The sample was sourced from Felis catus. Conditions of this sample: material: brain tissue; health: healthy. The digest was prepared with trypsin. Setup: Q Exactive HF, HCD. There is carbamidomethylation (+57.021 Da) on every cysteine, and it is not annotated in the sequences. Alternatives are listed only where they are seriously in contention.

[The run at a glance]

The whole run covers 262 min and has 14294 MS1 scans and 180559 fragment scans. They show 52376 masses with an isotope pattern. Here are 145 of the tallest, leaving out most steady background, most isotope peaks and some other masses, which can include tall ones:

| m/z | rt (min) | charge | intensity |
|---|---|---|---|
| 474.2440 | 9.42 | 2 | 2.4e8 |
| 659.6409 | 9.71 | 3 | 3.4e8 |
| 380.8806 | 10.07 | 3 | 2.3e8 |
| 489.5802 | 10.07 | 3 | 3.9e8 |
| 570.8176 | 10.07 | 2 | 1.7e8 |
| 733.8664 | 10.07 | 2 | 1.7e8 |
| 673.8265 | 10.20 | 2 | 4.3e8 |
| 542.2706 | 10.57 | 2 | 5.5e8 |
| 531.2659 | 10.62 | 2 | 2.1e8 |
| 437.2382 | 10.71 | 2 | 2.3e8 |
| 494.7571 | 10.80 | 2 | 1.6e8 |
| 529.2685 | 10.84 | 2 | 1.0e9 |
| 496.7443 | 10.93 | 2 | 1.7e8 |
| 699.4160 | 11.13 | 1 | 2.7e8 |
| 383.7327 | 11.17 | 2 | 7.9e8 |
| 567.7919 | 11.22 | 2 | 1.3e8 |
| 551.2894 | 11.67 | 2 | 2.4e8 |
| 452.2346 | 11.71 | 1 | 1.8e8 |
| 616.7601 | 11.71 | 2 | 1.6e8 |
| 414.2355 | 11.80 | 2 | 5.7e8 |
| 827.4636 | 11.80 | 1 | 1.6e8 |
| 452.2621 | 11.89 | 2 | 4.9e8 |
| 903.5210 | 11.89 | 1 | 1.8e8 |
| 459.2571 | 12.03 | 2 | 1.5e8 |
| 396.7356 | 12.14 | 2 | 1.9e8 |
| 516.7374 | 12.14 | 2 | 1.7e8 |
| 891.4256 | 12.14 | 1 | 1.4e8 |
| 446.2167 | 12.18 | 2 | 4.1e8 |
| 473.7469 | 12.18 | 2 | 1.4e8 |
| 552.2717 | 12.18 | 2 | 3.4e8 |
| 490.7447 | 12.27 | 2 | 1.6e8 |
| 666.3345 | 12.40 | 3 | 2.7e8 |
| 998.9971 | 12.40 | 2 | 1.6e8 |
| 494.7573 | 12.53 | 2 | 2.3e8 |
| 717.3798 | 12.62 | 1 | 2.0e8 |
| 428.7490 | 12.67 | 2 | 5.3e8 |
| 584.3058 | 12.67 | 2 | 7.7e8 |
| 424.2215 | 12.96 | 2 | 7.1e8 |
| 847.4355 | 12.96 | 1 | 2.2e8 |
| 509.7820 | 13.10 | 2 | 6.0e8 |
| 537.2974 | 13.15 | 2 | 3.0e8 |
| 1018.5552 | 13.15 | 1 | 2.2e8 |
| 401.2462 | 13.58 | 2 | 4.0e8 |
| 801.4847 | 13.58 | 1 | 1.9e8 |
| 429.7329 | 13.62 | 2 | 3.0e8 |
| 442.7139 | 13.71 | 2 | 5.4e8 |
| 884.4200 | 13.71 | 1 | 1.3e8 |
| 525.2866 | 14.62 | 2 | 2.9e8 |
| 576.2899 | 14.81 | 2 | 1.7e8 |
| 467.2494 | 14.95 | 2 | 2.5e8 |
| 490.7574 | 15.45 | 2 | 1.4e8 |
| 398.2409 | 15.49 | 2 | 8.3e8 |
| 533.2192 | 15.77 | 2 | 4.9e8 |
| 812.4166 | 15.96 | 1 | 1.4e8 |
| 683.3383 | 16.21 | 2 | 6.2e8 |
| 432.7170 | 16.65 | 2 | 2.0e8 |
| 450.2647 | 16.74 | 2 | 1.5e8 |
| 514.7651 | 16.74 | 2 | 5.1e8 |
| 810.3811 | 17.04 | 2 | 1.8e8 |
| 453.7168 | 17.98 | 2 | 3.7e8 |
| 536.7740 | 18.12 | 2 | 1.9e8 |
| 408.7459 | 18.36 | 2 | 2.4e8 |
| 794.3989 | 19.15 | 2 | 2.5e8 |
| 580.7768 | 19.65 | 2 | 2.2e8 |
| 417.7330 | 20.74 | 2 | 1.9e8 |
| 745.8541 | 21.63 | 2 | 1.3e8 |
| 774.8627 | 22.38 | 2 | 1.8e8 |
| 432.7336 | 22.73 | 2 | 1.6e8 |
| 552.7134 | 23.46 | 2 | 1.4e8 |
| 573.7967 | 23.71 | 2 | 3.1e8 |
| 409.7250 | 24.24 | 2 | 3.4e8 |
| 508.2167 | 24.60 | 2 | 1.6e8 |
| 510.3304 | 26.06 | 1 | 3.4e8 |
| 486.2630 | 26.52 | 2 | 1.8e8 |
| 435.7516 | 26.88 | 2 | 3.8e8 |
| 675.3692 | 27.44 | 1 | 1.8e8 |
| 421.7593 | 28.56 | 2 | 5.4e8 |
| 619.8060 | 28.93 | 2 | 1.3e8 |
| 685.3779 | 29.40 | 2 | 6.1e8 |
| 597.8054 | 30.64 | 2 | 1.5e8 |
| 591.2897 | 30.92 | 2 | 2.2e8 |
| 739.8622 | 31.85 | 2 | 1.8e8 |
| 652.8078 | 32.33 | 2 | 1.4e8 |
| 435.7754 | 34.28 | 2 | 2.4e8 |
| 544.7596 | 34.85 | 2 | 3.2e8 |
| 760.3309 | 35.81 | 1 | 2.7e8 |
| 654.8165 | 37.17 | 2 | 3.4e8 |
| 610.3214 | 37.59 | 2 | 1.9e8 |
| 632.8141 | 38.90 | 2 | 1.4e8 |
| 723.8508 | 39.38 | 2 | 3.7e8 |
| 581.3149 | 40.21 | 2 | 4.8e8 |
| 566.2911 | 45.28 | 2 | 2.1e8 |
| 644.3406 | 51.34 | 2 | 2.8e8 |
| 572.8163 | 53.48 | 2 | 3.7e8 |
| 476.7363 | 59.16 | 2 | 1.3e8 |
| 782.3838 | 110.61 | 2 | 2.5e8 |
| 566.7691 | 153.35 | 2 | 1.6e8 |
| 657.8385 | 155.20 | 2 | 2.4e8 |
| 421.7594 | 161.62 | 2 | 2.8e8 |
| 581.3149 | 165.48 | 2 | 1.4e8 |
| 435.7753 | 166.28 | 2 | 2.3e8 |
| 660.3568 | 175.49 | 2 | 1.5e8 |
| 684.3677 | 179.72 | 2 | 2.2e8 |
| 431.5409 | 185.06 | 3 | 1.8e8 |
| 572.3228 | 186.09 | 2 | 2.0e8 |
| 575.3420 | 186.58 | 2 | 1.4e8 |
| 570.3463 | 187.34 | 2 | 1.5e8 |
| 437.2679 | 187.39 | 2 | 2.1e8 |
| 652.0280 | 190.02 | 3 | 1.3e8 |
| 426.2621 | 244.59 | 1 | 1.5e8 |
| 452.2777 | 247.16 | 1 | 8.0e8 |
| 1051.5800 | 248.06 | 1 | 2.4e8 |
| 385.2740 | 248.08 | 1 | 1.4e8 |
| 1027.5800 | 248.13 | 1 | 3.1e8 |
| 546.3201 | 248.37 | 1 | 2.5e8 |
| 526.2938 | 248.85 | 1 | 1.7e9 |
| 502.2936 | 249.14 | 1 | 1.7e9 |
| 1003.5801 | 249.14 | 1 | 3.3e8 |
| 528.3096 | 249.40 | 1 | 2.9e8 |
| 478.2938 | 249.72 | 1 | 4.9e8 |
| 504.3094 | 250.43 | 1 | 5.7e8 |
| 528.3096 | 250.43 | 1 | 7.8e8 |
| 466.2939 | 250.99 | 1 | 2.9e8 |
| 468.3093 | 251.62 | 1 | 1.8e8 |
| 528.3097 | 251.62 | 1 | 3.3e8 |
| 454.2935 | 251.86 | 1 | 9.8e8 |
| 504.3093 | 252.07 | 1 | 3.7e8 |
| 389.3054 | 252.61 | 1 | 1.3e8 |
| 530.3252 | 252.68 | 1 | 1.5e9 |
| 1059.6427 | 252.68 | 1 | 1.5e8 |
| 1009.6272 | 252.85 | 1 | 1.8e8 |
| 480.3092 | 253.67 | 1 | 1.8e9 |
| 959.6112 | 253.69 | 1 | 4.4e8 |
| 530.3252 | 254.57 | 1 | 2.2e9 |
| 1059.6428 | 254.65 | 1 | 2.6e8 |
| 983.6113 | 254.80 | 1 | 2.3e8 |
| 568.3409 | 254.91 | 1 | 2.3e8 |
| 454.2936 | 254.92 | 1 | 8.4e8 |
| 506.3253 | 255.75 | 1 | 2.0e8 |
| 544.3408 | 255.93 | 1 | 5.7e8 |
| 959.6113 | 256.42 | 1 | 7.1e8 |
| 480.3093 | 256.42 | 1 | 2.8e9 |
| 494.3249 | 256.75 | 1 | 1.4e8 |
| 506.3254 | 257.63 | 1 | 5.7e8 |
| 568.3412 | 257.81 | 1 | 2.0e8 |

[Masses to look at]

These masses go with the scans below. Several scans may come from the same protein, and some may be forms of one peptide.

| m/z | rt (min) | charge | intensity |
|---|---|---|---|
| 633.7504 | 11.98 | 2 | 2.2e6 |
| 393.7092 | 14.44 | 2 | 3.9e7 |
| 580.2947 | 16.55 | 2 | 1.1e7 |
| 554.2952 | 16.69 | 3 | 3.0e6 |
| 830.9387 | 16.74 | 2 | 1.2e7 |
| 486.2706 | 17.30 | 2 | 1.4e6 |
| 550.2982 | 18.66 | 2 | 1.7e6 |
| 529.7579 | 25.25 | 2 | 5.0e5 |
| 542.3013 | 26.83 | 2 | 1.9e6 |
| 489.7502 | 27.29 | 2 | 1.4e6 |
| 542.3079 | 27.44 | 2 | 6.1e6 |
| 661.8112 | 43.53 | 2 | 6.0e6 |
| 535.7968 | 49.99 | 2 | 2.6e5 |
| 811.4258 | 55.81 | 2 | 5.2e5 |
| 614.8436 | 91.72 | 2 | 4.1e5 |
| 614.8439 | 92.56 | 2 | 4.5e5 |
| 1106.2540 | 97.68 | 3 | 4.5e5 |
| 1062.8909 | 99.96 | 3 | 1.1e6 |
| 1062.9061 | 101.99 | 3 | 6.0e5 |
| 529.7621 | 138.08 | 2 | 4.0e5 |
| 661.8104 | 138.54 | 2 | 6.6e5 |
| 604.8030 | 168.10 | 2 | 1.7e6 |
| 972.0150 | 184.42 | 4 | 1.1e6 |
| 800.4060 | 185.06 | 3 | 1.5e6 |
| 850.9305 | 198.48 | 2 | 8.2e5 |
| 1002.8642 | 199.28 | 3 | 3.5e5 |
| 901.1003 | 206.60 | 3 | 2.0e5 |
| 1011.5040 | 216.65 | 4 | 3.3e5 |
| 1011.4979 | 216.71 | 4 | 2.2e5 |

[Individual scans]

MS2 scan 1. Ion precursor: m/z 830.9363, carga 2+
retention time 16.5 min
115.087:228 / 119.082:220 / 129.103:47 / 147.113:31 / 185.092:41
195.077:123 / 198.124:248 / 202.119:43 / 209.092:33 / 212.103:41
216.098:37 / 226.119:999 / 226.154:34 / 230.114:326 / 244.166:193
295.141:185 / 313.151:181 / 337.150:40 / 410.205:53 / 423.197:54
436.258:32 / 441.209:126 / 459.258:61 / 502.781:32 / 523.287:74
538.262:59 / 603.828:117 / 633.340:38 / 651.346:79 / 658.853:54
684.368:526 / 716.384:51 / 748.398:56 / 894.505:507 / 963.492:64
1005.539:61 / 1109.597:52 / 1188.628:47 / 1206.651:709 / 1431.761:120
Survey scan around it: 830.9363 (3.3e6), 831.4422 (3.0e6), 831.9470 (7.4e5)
Matches:
#1 TQPQPSQPLPQSQPK, confident
Protein: AP2-associated protein kinase 1 (AAK1, A0ABI7ZFG1)
What each peak is:
147.113	y1
244.166	y2
459.258	y4
684.368	y6
894.505	y8
1109.597	y10
1206.651	y11
603.828	y11^2
1431.761	y13
716.384	y13^2
230.114	b2
129.103	y1-18
226.154	y2-18
1005.539	y9-17
502.781	y9-18^2
1188.628	y11-18
658.853	y12-18^2
212.103	b2-18
202.119	a2
185.092	PS internal
198.124	QP-28 internal
216.098	SQ internal
226.119	QP internal
295.141	QPS-18 internal
313.151	QPS internal
410.205	PQPS internal
436.258	QPLP internal
441.209	QPSQ internal
523.287	PSQPL internal
538.262	PQPSQ internal
651.346	PLPQSQ internal

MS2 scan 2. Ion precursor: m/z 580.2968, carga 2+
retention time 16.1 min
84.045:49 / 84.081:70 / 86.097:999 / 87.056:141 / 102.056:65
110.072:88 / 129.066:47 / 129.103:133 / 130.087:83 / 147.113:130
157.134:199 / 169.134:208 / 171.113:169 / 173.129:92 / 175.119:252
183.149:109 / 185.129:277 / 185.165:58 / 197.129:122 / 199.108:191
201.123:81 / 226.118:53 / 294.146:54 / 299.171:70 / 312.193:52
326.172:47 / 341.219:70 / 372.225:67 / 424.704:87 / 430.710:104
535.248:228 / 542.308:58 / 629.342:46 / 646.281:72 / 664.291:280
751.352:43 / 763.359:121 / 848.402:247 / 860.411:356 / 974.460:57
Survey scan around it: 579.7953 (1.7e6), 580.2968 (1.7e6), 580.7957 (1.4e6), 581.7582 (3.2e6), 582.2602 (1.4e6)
Matches:
#1 TPLPSDESSVK, fairly confident
Protein: Fibronectin type-II domain-containing protein (SEL1L, A0ABI7XVY0)
What each peak is:
147.113	y1
751.352	y7
848.402	y8
424.704	y8^2
199.108	b2
312.193	b3
129.103	y1-18
130.087	y1-17
171.113	a2
84.045	immonium E-18
84.081	immonium K-17
86.097	immonium L/I
102.056	immonium E

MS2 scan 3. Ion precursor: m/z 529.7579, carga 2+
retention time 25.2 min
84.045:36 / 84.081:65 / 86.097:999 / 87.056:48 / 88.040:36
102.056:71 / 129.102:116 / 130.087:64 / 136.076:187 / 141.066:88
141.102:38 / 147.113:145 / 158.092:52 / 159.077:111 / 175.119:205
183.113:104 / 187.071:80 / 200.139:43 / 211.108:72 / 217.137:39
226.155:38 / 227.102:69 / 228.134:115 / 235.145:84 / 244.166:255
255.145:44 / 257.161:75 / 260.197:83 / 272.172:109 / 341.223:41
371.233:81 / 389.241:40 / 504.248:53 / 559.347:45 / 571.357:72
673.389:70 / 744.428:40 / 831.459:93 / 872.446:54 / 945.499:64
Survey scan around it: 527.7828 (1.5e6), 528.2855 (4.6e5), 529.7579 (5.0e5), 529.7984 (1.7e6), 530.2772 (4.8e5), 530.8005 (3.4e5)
Matches:
#1 GEDGESLVPR, confident
Protein: Dickkopf N-terminal cysteine-rich domain-containing protein (DKK3, A0ABI7XU88)
What each peak is:
175.119	y1
272.172	y2
571.357	y5
872.446	y8
187.071	b2
158.092	y1-17
255.145	y2-17
159.077	a2
84.045	immonium E-18
86.097	immonium L/I
88.040	immonium D
102.056	immonium E
Another precursor seems to contribute: INSANGLEIK [z=2] - y1 147.113, b2 228.134, y2 260.197, y3 389.241, y5 559.347, y6 673.389, y7 744.428, y8 831.459, y9 945.499

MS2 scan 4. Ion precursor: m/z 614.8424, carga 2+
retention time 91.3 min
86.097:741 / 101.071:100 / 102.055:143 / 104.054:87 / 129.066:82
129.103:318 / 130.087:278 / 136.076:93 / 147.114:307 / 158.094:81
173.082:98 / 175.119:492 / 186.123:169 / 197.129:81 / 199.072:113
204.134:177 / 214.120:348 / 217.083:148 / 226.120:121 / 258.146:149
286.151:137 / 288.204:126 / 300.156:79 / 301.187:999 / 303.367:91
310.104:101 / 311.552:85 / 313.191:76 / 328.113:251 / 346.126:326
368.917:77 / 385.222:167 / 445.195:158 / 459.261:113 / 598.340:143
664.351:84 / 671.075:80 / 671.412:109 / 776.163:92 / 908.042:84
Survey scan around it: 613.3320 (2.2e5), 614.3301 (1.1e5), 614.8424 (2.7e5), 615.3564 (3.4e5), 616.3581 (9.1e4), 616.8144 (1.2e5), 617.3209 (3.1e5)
Matches:
#1 [+42.0106]-SSEVLLVSAPGK, confident
Protein: Mevalonate kinase (MVK, A0ABI8AGV2)
What each peak is:
147.114	y1
204.134	y2
301.187	y3
459.261	y5
671.412	y7
217.083	b2
346.126	b3
445.195	b4
129.103	y1-18
130.087	y1-17
186.123	y2-18
199.072	b2-18
328.113	b3-18
102.055	a1
226.120	APG internal
258.146	VSA internal
86.097	immonium L/I

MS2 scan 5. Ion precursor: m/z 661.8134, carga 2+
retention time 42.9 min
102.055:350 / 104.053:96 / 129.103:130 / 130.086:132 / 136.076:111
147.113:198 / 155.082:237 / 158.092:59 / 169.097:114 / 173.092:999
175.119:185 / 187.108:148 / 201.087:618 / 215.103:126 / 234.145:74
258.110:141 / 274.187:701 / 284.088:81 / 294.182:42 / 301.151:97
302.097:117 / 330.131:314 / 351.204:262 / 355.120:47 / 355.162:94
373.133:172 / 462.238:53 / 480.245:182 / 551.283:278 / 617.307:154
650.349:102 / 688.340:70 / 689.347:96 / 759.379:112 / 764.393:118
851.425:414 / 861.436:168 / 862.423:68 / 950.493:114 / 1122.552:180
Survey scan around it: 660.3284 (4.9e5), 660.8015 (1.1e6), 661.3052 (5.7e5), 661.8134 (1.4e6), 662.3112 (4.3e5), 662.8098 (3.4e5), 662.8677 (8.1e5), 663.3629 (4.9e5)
Matches:
#1 AEGDVSNVAEGFK, confident
Protein: Ataxin-10 (ATXN10, A0ABI7Y334)
What each peak is:
147.113	y1
294.182	y2
351.204	y3
480.245	y4
551.283	y5
650.349	y6
764.393	y7
851.425	y8
950.493	y9
1122.552	y11
201.087	b2
258.110	b3
373.133	b4
129.103	y1-18
130.086	y1-17
462.238	y4-18
173.092	a2
169.097	VS-18 internal
187.108	VS internal
215.103	DV internal
284.088	EGD-18 internal
301.151	VSN internal
302.097	EGD internal
102.055	immonium E

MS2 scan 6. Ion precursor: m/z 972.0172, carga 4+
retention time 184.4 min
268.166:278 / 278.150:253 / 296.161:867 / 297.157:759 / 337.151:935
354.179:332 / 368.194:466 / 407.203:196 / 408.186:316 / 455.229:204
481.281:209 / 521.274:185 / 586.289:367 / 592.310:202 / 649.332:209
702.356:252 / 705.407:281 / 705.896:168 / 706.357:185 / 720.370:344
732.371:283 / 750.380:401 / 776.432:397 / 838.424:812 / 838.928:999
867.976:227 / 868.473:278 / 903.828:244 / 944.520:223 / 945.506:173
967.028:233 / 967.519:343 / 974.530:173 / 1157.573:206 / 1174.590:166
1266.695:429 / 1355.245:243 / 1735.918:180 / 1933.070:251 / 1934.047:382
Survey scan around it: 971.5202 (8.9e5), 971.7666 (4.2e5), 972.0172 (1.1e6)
Matches:
#1 QPQAPPTPQQTPPTPAQALPTPAQ[+0.9840]ATPQHQQQLFLK at M+2, tentative
#2 QPQAPPTPQQTPPTPAQALPTPAQATPQHQQQLFLK at M+3, doubtful
Protein: AP2-associated protein kinase 1 (AAK1, A0ABI7ZFG1), if the peptide is right
What each peak is (first sequence):
1266.695	y10
1735.918	y15
868.473	y15^2
1934.047	y17
967.519	y17^2
1355.245	y25^2
903.828	y25^3
354.179	b3
720.370	b7
1174.590	b11
337.151	b3-17
407.203	b4-18
408.186	b4-17
702.356	b7-18
1157.573	b11-17
967.028	p-18^4
278.150	PPT-18 internal
296.161	PPT internal
297.157	PQA internal
368.194	PAQA internal
455.229	TPQQ internal
481.281	PAQAL internal
521.274	PPTPQ internal
592.310	PQAPPT internal
649.332	PPTPQQ internal

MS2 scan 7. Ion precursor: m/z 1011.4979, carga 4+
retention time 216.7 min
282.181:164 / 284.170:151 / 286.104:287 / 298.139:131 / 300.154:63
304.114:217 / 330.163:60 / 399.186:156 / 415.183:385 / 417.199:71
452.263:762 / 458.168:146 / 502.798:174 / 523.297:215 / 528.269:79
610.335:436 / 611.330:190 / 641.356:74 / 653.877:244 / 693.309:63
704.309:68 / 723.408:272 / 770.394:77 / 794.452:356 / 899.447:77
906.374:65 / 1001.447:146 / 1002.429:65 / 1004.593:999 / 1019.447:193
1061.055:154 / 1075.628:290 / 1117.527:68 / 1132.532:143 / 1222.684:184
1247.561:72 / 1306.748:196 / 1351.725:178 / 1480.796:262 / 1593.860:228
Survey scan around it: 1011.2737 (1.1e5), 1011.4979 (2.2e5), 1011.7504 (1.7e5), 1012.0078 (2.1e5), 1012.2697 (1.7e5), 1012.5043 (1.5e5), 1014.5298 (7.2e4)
Matches:
#1 TDSLTGEDSLIDCSLLSNPTTDLLEEFAPIAISAPAHK at M+1, tentative
#2 TDSLTGEDSLIDCSLLSN[+0.9840]PTTDLLEEFAPIAISAPAHK, tentative
Protein: AP2-associated protein kinase 1 (AAK1, A0ABI7ZFG1)
What each peak is (first sequence):
284.170	y2
452.263	y4
523.297	y5
610.335	y6
723.408	y7
794.452	y8
1004.593	y10
502.798	y10^2
1075.628	y11
1222.684	y12
1351.725	y13
1480.796	y14
1593.860	y15
1061.055	y20^2
304.114	b3
417.199	b4
704.309	b7
906.374	b9
1019.447	b10
1132.532	b11
1247.561	b12
286.104	b3-18
399.186	b4-18
1001.447	b10-18
282.181	API internal
300.154	PTT internal
330.163	TDL internal
415.183	PTTD internal
528.269	PTTDL internal

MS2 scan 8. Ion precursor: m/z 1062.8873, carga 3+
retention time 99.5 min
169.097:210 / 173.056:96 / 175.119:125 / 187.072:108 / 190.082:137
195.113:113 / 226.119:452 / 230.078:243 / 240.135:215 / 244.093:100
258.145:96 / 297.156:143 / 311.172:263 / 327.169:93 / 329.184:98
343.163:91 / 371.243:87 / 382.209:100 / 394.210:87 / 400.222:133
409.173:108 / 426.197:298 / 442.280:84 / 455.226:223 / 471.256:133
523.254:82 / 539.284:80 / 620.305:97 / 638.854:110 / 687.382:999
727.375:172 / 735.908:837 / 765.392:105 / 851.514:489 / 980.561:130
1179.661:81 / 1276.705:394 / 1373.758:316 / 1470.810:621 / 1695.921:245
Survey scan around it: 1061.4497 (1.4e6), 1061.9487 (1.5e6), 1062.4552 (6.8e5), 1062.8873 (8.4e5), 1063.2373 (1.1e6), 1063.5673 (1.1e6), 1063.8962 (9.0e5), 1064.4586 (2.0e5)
Matches:
#1 SAVAAAQQPQTQPAAAPQPPPAQEPAIQAPVR, fairly confident
Protein: AP2-associated protein kinase 1 (AAK1, A0ABI7ZFG1)
What each peak is:
175.119	y1
371.243	y3
442.280	y4
851.514	y8
980.561	y9
1179.661	y11
1276.705	y12
638.854	y12^2
1373.758	y13
687.382	y13^2
1470.810	y14
735.908	y14^2
1695.921	y16
258.145	b3
329.184	b4
400.222	b5
471.256	b6
727.375	b8
240.135	b3-18
311.172	b4-18
382.209	b5-18
169.097	PA internal
195.113	PP internal
226.119	QP internal
297.156	QPA internal
327.169	PQT internal
394.210	APQP internal
426.197	PAQE internal
455.226	QPQT internal
523.254	PPAQE internal
620.305	PPPAQE internal

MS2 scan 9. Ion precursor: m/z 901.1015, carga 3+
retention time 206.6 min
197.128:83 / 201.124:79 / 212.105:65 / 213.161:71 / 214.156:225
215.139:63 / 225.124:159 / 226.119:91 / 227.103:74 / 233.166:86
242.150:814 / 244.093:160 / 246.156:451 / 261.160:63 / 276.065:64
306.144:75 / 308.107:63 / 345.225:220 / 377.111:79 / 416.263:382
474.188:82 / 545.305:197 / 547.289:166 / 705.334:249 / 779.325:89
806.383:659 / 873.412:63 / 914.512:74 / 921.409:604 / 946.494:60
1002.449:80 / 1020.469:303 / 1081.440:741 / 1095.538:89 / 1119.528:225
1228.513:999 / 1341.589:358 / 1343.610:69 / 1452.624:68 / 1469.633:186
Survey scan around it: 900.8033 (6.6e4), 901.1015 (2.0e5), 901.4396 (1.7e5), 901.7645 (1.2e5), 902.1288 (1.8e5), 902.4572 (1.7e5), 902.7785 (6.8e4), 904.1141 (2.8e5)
Matches:
#1 LQTGFTENEVLQIFCDTCEAVAR, confident
Protein: AP2-associated protein kinase 1 (AAK1, A0ABI7ZFG1)
What each peak is:
246.156	y2
345.225	y3
416.263	y4
545.305	y5
705.334	y6
806.383	y7
921.409	y8
1081.440	y9
1228.513	y10
1341.589	y11
242.150	b2
547.289	b5
1020.469	b9
1119.528	b10
1452.624	y12-17
225.124	b2-17
873.412	b8-18
1002.449	b9-18
214.156	a2
213.161	VL internal
233.166	IF-28 internal
244.093	EN internal
261.160	IF internal
276.065	CD internal
306.144	TGF internal
308.107	FC internal
377.111	CDT internal

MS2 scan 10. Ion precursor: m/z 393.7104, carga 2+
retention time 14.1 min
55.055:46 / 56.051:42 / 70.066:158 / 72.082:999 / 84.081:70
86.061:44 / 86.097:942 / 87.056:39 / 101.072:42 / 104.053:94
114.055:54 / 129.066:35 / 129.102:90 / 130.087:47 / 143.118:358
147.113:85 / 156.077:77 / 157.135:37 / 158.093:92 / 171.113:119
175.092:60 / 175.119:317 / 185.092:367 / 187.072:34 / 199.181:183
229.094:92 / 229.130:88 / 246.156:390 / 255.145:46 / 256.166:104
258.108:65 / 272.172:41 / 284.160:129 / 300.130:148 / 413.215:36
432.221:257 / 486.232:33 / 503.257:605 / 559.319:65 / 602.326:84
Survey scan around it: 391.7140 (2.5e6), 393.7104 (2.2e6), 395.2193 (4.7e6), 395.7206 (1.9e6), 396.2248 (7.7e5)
Matches:
#1 [+42.0106]-AAVAGEAR, confident
Protein: Dihydropteridine reductase (QDPR, A0ABI7Z0V0)
What each peak is:
175.119	y1
246.156	y2
432.221	y4
503.257	y5
602.326	y6
114.055	b1
185.092	b2
284.160	b3
158.093	y1-17
229.130	y2-17
486.232	y5-17
86.061	a1
256.166	a3
101.072	AG-28 internal
129.066	AG internal
143.118	AV-28 internal
171.113	AV internal
187.072	GE internal
258.108	AGE internal
72.082	immonium V

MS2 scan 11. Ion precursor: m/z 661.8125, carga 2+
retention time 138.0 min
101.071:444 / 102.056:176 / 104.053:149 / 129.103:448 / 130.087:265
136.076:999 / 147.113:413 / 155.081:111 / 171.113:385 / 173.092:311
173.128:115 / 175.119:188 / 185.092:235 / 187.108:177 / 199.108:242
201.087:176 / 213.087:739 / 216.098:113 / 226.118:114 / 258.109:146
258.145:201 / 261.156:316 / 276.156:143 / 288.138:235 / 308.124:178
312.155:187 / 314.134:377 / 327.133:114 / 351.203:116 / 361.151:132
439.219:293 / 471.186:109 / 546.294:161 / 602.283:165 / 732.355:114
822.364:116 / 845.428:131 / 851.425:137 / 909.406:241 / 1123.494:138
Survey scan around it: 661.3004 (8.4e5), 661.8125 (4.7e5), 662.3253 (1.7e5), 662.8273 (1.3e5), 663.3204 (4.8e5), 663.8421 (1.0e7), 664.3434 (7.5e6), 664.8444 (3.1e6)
The same precursor as scan 5, but 95 min later. Recurring here: scan 5's b2, b3, y1, y3 and y8.
Matches:
#1 AEGDVSNVAEGFK, fairly confident
Protein: Ataxin-10 (ATXN10, A0ABI7Y334)
What each peak is:
147.113	y1
351.203	y3
851.425	y8
201.087	b2
258.109	b3
129.103	y1-18
130.087	y1-17
173.092	a2
102.056	immonium E
Another precursor seems to contribute: TPDVSGYYYEK [z=2] - b2 199.108, y2 276.156, b3 314.134, y3 439.219, y4 602.283, y6 822.364, y9 1123.494

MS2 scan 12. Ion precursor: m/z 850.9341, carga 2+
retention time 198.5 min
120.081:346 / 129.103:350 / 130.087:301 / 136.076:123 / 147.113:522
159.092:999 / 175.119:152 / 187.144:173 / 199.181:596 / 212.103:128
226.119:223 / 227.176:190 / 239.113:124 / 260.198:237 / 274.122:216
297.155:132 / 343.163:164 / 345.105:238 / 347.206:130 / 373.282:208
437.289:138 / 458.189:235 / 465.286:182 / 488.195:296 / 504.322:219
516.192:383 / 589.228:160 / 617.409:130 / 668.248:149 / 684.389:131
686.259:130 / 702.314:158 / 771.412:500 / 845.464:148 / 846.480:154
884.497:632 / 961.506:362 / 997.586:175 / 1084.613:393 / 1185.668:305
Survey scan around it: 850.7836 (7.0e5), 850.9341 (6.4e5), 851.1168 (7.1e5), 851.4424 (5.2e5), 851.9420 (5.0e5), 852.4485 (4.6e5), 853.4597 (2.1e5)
Matches:
#1 [-17.0265]-QSMWTSIISSHLATR, confident
Protein: Dihydropteridine reductase (QDPR, A0ABI7Z0V0)
What each peak is:
175.119	y1
347.206	y3
771.412	y7
884.497	y8
997.586	y9
1084.613	y10
1185.668	y11
516.192	b4
686.259	b6-18
488.195	a4
159.092	immonium W

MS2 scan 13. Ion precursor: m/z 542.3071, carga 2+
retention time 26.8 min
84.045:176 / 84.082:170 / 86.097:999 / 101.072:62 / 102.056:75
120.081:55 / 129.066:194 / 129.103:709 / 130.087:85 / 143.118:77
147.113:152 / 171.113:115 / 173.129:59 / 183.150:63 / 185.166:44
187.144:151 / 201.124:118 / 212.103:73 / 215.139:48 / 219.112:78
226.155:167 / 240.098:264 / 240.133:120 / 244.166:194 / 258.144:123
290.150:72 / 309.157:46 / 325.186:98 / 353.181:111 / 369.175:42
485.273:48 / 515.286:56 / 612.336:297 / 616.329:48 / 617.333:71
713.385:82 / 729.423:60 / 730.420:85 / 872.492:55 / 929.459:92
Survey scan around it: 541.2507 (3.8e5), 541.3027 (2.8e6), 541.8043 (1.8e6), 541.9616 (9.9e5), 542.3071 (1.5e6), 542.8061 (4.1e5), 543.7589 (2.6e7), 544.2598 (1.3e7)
Matches:
#1 LGSLTPPSSPK, confident
Protein: AP2-associated protein kinase 1 (AAK1, A0ABI7ZFG1)
What each peak is:
147.113	y1
244.166	y2
515.286	y5
612.336	y6
713.385	y7
171.113	b2
258.144	b3
129.103	y1-18
130.087	y1-17
226.155	y2-18
240.133	b3-18
143.118	a2
173.129	SL-28 internal
187.144	LT-28 internal
201.124	SL internal
215.139	LT internal
369.175	PPSS internal
84.082	immonium K-17
86.097	immonium L/I

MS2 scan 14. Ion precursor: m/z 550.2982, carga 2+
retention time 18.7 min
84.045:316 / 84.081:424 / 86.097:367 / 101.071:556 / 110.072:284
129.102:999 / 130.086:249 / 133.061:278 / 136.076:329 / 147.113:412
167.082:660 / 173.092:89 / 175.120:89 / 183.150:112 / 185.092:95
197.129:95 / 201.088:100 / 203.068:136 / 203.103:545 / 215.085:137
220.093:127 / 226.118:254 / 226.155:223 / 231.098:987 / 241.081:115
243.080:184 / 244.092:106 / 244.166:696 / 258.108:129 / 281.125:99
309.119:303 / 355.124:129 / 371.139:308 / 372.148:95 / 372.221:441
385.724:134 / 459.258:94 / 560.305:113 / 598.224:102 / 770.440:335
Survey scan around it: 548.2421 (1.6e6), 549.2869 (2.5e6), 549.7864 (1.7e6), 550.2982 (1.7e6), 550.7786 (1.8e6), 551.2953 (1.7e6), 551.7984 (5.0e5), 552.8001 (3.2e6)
Matches:
#1 TEVPLTSPQK, confident
Protein: MD-2-related lipid-recognition domain-containing protein (GM2A, A0ABI7ZVF6)
What each peak is:
147.113	y1
372.221	y3
459.258	y4
560.305	y5
770.440	y7
385.724	y7^2
231.098	b2
129.102	y1-18
130.086	y1-17
203.103	a2
84.045	immonium E-18
84.081	immonium K-17
86.097	immonium L/I
101.071	immonium Q

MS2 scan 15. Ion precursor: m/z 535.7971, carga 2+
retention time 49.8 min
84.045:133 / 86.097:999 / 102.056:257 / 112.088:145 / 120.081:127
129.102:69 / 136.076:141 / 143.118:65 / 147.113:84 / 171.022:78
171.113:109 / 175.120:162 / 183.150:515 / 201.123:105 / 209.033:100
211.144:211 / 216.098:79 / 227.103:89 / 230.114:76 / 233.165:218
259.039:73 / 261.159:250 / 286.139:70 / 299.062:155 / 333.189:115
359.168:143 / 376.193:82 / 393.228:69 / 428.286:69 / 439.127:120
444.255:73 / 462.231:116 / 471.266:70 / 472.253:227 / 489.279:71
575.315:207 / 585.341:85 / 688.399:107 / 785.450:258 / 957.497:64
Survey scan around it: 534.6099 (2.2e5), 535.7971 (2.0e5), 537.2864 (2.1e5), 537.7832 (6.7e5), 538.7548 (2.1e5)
Matches:
#1 IGDPLLEGTR, confident
Protein: Aldehyde dehydrogenase domain-containing protein (ALDH9A1, A0ABI7W1L9)
What each peak is:
175.120	y1
333.189	y3
462.231	y4
575.315	y5
688.399	y6
785.450	y7
393.228	y7^2
957.497	y9
171.113	b2
286.139	b3
143.118	a2
84.045	immonium E-18
86.097	immonium L/I
102.056	immonium E
112.088	immonium R-17

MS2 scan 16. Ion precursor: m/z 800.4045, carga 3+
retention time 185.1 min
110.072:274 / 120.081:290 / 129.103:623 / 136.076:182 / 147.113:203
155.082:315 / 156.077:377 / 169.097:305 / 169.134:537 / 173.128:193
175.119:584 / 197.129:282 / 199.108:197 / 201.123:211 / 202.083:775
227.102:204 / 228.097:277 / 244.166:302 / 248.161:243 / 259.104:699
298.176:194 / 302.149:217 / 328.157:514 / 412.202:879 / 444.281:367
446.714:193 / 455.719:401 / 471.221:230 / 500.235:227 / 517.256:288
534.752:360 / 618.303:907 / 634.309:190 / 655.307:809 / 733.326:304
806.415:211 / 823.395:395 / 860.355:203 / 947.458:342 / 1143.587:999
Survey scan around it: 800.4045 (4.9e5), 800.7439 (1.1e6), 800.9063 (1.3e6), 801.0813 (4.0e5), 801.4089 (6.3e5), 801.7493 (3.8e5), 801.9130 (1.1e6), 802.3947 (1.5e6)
Matches:
#1 NSGMPSGSAAIAVLPVTLDTPMNR, fairly confident
Protein: Dihydropteridine reductase (QDPR, A0ABI7Z0V0)
What each peak is:
175.119	y1
517.256	y4
618.303	y5
733.326	y6
947.458	y8
1143.587	y10
202.083	b2
259.104	b3
860.355	b10
298.176	PVT internal
471.221	PSGSAA internal

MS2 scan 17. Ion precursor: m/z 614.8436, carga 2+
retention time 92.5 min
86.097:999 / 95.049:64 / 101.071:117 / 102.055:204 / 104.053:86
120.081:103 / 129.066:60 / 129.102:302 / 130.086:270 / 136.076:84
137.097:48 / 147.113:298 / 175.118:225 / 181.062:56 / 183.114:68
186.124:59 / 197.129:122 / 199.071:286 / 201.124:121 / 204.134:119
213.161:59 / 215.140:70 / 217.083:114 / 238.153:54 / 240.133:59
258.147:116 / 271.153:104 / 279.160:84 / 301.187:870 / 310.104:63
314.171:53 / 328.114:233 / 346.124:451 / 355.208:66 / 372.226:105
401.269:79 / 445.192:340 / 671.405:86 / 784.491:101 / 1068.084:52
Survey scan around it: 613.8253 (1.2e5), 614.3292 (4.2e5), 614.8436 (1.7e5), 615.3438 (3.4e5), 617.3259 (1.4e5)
Same precursor as scan 4. Shared peaks include that scan's b2, b3, b4, y1, y2, y3 and y7.
Matches:
#1 [+42.0106]-SSEVLLVSAPGK, confident
Protein: Mevalonate kinase (MVK, A0ABI8AGV2)
What each peak is:
147.113	y1
204.134	y2
301.187	y3
372.226	y4
671.405	y7
784.491	y8
217.083	b2
346.124	b3
445.192	b4
129.102	y1-18
130.086	y1-17
186.124	y2-18
271.153	y6-17^2
199.071	b2-18
328.114	b3-18
102.055	a1
213.161	VL internal
240.133	VSA-18 internal
258.147	VSA internal
86.097	immonium L/I

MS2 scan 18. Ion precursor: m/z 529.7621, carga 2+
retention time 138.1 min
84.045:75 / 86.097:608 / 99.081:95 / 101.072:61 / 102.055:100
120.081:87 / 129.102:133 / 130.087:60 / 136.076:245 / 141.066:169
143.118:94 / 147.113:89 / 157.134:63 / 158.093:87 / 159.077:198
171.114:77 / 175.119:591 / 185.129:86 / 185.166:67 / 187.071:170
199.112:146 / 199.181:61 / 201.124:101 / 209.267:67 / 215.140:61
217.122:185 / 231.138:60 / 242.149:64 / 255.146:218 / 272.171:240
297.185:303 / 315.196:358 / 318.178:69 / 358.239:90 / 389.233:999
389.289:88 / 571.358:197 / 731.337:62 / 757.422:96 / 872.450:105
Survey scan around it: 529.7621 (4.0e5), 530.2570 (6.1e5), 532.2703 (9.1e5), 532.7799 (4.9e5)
Same precursor as scan 3, but 113 min later. Recurring here: that scan's b2, y1, y2, y5 and y8.
Matches:
#1 GEDGESLVPR, confident
Protein: Dickkopf N-terminal cysteine-rich domain-containing protein (DKK3, A0ABI7XU88)
What each peak is:
175.119	y1
272.171	y2
571.358	y5
757.422	y7
872.450	y8
187.071	b2
158.093	y1-17
255.146	y2-17
159.077	a2
84.045	immonium E-18
86.097	immonium L/I
102.055	immonium E

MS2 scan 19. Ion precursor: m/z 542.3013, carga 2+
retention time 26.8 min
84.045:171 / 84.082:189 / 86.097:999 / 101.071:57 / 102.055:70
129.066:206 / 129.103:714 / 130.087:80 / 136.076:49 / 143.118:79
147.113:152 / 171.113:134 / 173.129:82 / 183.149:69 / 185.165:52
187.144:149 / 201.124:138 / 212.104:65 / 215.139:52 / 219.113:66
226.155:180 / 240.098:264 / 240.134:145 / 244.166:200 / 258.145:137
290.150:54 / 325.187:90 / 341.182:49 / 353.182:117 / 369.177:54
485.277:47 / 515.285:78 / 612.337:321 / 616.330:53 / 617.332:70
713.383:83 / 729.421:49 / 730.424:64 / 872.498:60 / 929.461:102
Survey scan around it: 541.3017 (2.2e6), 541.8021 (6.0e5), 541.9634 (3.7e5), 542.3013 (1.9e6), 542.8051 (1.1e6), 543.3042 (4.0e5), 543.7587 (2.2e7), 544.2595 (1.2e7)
The same precursor as scan 13 and at about the same time. Shared peaks include that scan's b2, b3, y1, y2, y5, y6 and y7.
Matches:
#1 LGSLTPPSSPK, confident
Protein: AP2-associated protein kinase 1 (AAK1, A0ABI7ZFG1)
What each peak is:
147.113	y1
244.166	y2
515.285	y5
612.337	y6
713.383	y7
171.113	b2
258.145	b3
129.103	y1-18
130.087	y1-17
226.155	y2-18
240.134	b3-18
143.118	a2
173.129	SL-28 internal
187.144	LT-28 internal
201.124	SL internal
215.139	LT internal
369.177	PPSS internal
84.082	immonium K-17
86.097	immonium L/I

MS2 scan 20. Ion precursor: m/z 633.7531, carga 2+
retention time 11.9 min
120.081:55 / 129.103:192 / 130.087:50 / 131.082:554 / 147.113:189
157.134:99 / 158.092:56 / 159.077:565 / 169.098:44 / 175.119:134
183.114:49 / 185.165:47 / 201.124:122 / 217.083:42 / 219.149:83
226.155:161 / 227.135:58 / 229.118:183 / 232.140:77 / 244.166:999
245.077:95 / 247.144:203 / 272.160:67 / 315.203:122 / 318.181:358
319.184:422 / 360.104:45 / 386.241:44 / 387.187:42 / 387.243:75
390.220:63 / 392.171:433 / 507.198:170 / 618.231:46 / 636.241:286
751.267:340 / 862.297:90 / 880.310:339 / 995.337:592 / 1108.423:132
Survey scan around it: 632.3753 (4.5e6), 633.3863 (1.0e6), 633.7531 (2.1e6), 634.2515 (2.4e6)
Matches:
#1 SALDEDEDCGR, confident
Protein: VPS10 domain-containing protein (SORT1, A0ABI7ZTF2)
What each peak is:
175.119	y1
232.140	y2
392.171	y3
507.198	y4
636.241	y5
751.267	y6
880.310	y7
995.337	y8
1108.423	y9
159.077	b2
272.160	b3
387.187	b4
158.092	y1-17
618.231	y5-18
862.297	y7-18
131.082	a2
244.166	a3
201.124	LD-28 internal
217.083	DE-28 internal
229.118	LD internal
245.077	DE internal
360.104	DED internal

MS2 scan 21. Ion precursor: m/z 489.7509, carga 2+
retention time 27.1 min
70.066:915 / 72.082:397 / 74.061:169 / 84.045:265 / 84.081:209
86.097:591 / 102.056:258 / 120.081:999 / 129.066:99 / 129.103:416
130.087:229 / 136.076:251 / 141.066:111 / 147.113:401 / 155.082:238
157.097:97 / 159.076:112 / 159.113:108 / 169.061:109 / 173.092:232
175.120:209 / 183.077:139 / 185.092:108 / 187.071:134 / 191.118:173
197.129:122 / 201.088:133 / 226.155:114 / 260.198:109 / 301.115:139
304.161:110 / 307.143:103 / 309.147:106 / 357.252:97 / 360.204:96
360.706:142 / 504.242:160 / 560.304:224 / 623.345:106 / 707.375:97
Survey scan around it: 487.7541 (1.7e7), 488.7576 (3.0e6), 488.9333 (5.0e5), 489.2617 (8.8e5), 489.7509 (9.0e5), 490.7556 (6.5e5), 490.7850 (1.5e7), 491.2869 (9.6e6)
Matches:
#1 EAAFADNLK, confident
Protein: VWFA domain-containing protein (CACNA2D3, A0ABI7ZD89)
What each peak is:
147.113	y1
260.198	y2
560.304	y5
707.375	y6
201.088	b2
129.103	y1-18
130.087	y1-17
183.077	b2-18
102.056	a1
173.092	a2
301.115	ADN internal
84.045	immonium E-18
84.081	immonium K-17
86.097	immonium L/I
120.081	immonium F

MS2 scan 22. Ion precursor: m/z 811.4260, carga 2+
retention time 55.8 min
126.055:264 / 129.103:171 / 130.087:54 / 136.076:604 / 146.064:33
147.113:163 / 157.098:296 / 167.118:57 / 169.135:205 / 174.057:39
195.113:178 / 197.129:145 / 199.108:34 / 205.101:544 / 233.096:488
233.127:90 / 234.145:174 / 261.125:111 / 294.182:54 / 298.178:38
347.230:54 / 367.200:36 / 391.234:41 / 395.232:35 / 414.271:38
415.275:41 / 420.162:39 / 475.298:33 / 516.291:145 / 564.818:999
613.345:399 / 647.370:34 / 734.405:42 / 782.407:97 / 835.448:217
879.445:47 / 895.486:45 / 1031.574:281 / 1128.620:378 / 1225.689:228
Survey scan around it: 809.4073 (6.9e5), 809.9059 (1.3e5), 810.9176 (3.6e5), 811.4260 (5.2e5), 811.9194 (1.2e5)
Matches:
#1 TMYPPPVTSTAQLSK at M+1, confident
Protein: Elongator complex protein 1 (ELP1, A0ABI7WIS0)
What each peak is:
147.113	y1
234.145	y2
347.230	y3
647.370	y6
734.405	y7
835.448	y8
1031.574	y10
516.291	y10^2
1128.620	y11
564.818	y11^2
1225.689	y12
613.345	y12^2
233.096	b2
129.103	y1-18
130.087	y1-17
205.101	a2
167.118	PP-28 internal
169.135	PV-28 internal
195.113	PP internal
197.129	PV internal
233.127	YP-28 internal
261.125	YP internal
294.182	PPV internal
298.178	PVT internal
391.234	PPPV internal
395.232	PPVT internal
136.076	immonium Y

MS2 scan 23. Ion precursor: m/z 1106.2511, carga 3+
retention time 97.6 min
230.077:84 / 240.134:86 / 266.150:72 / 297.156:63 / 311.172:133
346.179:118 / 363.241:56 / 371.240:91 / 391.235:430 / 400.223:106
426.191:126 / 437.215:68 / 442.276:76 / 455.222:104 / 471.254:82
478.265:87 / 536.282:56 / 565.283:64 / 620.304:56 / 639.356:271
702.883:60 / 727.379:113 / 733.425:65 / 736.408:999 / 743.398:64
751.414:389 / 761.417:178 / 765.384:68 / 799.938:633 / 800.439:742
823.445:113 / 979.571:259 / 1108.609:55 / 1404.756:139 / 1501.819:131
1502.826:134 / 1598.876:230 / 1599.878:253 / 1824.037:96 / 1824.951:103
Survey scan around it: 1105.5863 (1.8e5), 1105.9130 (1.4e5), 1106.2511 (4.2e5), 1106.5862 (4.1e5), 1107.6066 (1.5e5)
Matches:
#1 SAVAAAQQPQTQPAAAPQPPPAQEPAQIQAPVR at M+2, leaning
#2 SAVAAAQQPQTQPAAAPQ[+0.9840]PPPAQEPAQIQAPVR at M+1, doubtful
Protein: a variant or close relative of AP2-associated protein kinase 1 (AAK1, A0ABI7ZFG1), if the peptide is right
What each peak is (first sequence):
371.240	y3
442.276	y4
979.571	y9
1108.609	y10
1404.756	y13
702.883	y13^2
1501.819	y14
751.414	y14^2
1598.876	y15
799.938	y15^2
400.223	b5
471.254	b6
727.379	b8
240.134	b3-18
311.172	b4-18
266.150	PPA internal
297.156	QPA internal
455.222	QPQT internal
536.282	PAAAPQ internal
620.304	PPPAQE internal
800.439	y15^2 13C
1502.826	y14 13C
1599.878	y15 13C

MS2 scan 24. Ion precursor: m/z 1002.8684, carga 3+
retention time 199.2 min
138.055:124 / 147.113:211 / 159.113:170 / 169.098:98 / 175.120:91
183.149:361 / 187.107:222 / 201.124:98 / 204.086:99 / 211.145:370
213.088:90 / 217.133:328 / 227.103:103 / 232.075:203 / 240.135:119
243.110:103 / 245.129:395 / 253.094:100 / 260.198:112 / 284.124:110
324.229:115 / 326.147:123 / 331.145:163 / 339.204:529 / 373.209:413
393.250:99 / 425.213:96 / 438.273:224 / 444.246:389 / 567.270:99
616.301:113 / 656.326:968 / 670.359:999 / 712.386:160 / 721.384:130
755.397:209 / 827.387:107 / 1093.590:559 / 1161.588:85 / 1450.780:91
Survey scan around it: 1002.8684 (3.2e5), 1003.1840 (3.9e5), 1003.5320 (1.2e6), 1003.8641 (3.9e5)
Matches:
#1 GGQTVDSSLPLLSVSDPFIPLQVPDAPEK, fairly confident
Protein: AP2-associated protein kinase 1 (AAK1, A0ABI7ZFG1)
What each peak is:
147.113	y1
373.209	y3
187.107	y3^2
444.246	y4
656.326	y6
755.397	y7
1093.590	y10
243.110	b3
326.147	b4-18
425.213	b5-18
827.387	b9-18
284.124	PDA internal
324.229	LPL internal
339.204	PLQ internal
438.273	PLQV internal

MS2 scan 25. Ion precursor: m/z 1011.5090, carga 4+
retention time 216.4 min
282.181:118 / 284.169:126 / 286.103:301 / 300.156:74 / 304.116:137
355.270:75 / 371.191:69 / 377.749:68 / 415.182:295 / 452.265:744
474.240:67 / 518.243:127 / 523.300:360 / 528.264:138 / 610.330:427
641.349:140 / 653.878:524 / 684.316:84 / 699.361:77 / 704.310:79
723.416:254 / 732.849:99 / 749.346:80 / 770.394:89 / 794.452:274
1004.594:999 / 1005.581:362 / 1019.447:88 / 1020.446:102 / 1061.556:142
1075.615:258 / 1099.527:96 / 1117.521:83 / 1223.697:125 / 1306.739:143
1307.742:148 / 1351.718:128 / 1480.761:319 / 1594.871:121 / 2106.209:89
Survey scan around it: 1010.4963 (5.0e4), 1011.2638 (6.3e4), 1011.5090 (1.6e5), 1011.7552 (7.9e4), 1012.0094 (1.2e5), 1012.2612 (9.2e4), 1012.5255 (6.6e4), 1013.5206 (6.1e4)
Matches:
#1 TDSLTGEDSLIDCSLLSNPTTDLLEEFAPIAISAPAHK at M+1, leaning
#2 TDSLTGEDSLIDCSLLSN[+0.9840]PTTDLLEEFAPIAISAPAHK, doubtful
Protein: AP2-associated protein kinase 1 (AAK1, A0ABI7ZFG1)
What each peak is (first sequence):
284.169	y2
452.265	y4
523.300	y5
610.330	y6
723.416	y7
794.452	y8
1004.594	y10
1075.615	y11
1351.718	y13
1480.761	y14
304.116	b3
518.243	b5
704.310	b7
1019.447	b10
286.103	b3-18
282.181	API internal
300.156	PTT internal
415.182	PTTD internal
474.240	CSLL internal
528.264	PTTDL internal
641.349	PTTDLL internal
1020.446	b10 13C

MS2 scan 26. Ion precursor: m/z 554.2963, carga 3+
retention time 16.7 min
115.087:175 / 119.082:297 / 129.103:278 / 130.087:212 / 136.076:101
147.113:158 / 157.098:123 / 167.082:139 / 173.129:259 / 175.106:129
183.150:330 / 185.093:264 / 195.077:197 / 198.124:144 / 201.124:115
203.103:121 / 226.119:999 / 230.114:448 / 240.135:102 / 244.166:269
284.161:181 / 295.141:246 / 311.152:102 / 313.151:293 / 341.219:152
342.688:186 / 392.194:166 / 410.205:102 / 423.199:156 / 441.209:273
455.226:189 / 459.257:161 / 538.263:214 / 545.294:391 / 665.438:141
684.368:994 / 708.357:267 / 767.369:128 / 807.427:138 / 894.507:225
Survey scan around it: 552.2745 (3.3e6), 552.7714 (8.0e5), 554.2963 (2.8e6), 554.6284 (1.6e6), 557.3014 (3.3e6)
The same neutral mass as scan 1, in a different charge state and at about the same time. The peaks in common include that scan's b2, y1, y2, y4, y6 and y8.
Matches:
#1 TQPQPSQPLPQSQPK, confident
Protein: AP2-associated protein kinase 1 (AAK1, A0ABI7ZFG1)
What each peak is:
147.113	y1
244.166	y2
459.257	y4
684.368	y6
342.688	y6^2
894.507	y8
230.114	b2
455.226	b4
767.369	b7
129.103	y1-18
130.087	y1-17
295.141	QPS-18 internal
313.151	QPS internal
410.205	PQPS internal
441.209	QPSQ internal
538.263	PQPSQ internal

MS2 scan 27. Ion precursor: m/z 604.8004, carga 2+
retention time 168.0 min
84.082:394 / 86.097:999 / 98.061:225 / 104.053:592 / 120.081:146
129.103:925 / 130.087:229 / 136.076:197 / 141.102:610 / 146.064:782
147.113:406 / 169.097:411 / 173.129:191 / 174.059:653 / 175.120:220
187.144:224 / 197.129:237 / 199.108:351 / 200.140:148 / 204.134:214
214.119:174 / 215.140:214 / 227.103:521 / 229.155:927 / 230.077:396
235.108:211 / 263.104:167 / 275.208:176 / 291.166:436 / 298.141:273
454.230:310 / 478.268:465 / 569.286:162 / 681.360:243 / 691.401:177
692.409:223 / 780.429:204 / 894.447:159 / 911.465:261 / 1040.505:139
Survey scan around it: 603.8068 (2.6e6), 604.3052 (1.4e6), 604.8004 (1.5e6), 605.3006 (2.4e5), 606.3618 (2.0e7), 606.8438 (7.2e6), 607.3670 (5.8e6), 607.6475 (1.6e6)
Matches:
#1 APEMVNLYSGK, confident
Protein: AP2-associated protein kinase 1 (AAK1, A0ABI7ZFG1)
What each peak is:
147.113	y1
204.134	y2
291.166	y3
454.230	y4
681.360	y6
780.429	y7
911.465	y8
1040.505	y9
569.286	y10^2
169.097	b2
298.141	b3
129.103	y1-18
130.087	y1-17
894.447	y8-17
141.102	a2
199.108	PE-28 internal
214.119	VN internal
227.103	PE internal
84.082	immonium K-17
86.097	immonium L/I
104.053	immonium M
136.076	immonium Y

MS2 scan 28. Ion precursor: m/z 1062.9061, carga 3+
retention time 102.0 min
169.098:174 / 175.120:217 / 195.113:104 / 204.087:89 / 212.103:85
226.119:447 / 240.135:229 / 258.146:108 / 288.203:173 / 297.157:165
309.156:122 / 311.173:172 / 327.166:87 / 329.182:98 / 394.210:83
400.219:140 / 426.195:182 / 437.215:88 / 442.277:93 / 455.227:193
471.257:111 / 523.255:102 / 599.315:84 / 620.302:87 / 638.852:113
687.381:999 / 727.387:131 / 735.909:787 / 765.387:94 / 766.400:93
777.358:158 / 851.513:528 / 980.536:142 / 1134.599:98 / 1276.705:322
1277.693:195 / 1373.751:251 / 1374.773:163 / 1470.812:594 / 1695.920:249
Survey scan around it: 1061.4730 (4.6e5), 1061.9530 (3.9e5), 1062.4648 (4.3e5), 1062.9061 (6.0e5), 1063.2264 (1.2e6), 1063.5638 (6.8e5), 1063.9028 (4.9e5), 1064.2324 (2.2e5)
The same precursor as scan 8, but 2 min later. Shared peaks include that scan's y8, y12, y12^2, y13, y13^2, y14, y14^2 and y16.
Matches:
#1 SAVAAAQQPQTQPAAAPQPPPAQEPAIQAPVR, fairly confident
Protein: AP2-associated protein kinase 1 (AAK1, A0ABI7ZFG1)
What each peak is:
175.120	y1
442.277	y4
851.513	y8
1276.705	y12
638.852	y12^2
1373.751	y13
687.381	y13^2
1470.812	y14
735.909	y14^2
1695.920	y16
258.146	b3
329.182	b4
400.219	b5
471.257	b6
599.315	b7
240.135	b3-18
311.173	b4-18
169.098	PA internal
195.113	PP internal
226.119	QP internal
297.157	QPA internal
309.156	PQT-18 internal
327.166	PQT internal
394.210	APQP internal
455.227	QPQT internal
523.255	PPAQE internal
620.302	PPPAQE internal

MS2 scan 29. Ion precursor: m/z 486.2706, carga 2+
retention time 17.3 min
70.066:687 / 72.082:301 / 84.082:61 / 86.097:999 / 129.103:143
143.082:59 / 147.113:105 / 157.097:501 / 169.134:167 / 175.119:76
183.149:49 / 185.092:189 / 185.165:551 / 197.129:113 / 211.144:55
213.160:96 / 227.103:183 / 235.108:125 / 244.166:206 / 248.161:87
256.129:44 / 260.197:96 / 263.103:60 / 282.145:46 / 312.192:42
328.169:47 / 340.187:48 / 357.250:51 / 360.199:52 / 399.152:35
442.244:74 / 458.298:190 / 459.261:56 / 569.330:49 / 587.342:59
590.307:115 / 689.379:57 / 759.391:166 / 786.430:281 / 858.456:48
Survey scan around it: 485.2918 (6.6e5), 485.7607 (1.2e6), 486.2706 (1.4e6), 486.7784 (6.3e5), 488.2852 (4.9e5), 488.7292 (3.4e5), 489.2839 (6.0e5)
Matches:
#1 IVGDEPLTK, confident
Protein: Ataxin-10 (ATXN10, A0ABI7Y334)
What each peak is:
147.113	y1
248.161	y2
458.298	y4
587.342	y5
759.391	y7
858.456	y8
213.160	b2
129.103	y1-18
569.330	y5-18
185.165	a2
157.097	VG internal
183.149	PL-28 internal
211.144	PL internal
227.103	EP internal
312.192	PLT internal
340.187	EPL internal
399.152	GDEP internal
70.066	immonium P
72.082	immonium V
84.082	immonium K-17
86.097	immonium L/I
Another precursor seems to contribute: SPPVMVAGGR [z=2] - y1 175.119, b2 185.092, b3 282.145, y4 360.199, y6 590.307, y7 689.379, y8 786.430

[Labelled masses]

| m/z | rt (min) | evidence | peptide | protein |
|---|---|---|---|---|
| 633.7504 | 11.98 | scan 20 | SALDEDEDCGR | SORT1 |
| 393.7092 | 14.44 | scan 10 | [+42.0106]-AAVAGEAR | QDPR |
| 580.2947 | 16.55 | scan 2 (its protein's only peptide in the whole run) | TPLPSDESSVK | SEL1L (rests on one peptide) |
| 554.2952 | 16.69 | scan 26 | TQPQPSQPLPQSQPK | AAK1 |
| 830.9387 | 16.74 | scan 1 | TQPQPSQPLPQSQPK | AAK1 |
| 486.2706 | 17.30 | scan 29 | IVGDEPLTK | ATXN10 |
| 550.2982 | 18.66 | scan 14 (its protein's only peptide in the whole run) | TEVPLTSPQK | GM2A (rests on one peptide) |
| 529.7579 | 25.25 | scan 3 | GEDGESLVPR | DKK3 |
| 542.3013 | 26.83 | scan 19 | LGSLTPPSSPK | AAK1 |
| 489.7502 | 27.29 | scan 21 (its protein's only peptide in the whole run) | EAAFADNLK | CACNA2D3 (rests on one peptide) |
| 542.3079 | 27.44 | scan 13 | LGSLTPPSSPK | AAK1 |
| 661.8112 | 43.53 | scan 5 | AEGDVSNVAEGFK | ATXN10 |
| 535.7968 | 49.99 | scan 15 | IGDPLLEGTR | ALDH9A1 |
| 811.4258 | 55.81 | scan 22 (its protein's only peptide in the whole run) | TMYPPPVTSTAQLSK at M+1 | ELP1 (rests on one peptide) |
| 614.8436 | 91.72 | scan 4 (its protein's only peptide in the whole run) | [+42.0106]-SSEVLLVSAPGK | MVK (rests on one peptide) |
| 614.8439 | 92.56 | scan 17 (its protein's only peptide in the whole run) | [+42.0106]-SSEVLLVSAPGK | MVK (rests on one peptide) |
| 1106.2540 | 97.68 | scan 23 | SAVAAAQQPQTQPAAAPQPPPAQEPAQIQAPVR at M+2 (uncertain) | a variant or close relative of AAK1, if the peptide is right |
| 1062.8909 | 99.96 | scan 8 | SAVAAAQQPQTQPAAAPQPPPAQEPAIQAPVR | AAK1 |
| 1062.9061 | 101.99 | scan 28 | SAVAAAQQPQTQPAAAPQPPPAQEPAIQAPVR | AAK1 |
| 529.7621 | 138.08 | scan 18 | GEDGESLVPR | DKK3 |
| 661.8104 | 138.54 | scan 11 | AEGDVSNVAEGFK | ATXN10 |
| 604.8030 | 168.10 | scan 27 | APEMVNLYSGK | AAK1 |
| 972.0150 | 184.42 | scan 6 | QPQAPPTPQQTPPTPAQALPTPAQ[+0.9840]ATPQHQQQLFLK at M+2 (uncertain) | AAK1, if the peptide is right |
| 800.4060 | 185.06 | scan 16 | NSGMPSGSAAIAVLPVTLDTPMNR | QDPR |
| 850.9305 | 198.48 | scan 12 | [-17.0265]-QSMWTSIISSHLATR | QDPR |
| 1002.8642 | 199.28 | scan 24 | GGQTVDSSLPLLSVSDPFIPLQVPDAPEK | AAK1 |
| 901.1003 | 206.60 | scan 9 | LQTGFTENEVLQIFCDTCEAVAR | AAK1 |
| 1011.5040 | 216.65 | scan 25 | TDSLTGEDSLIDCSLLSNPTTDLLEEFAPIAISAPAHK at M+1 (uncertain) | AAK1 |
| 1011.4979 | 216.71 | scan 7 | TDSLTGEDSLIDCSLLSNPTTDLLEEFAPIAISAPAHK at M+1 (uncertain) | AAK1 |

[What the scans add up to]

- Scans 1, 7, 8, 9, 13, 19, 24, 25, 26, 27 and 28: 7 peptides of AP2-associated protein kinase 1 (AAK1, A0ABI7ZFG1). These scans cover residues 142-164, 227-237, 420-434, 577-608, 626-636, 772-800 and 866-903 of its 971 residues. Scans 6 and 23 may belong here too.
- Scans 5, 11 and 29: 2 peptides of Ataxin-10 (ATXN10, A0ABI7Y334). These scans cover residues 254-262 and 359-371 of its 518 residues.
- Scans 10, 12 and 16: 3 peptides of Dihydropteridine reductase (QDPR, A0ABI7Z0V0). These scans cover residues 2-9, 108-122 and 166-189 of its 242 residues.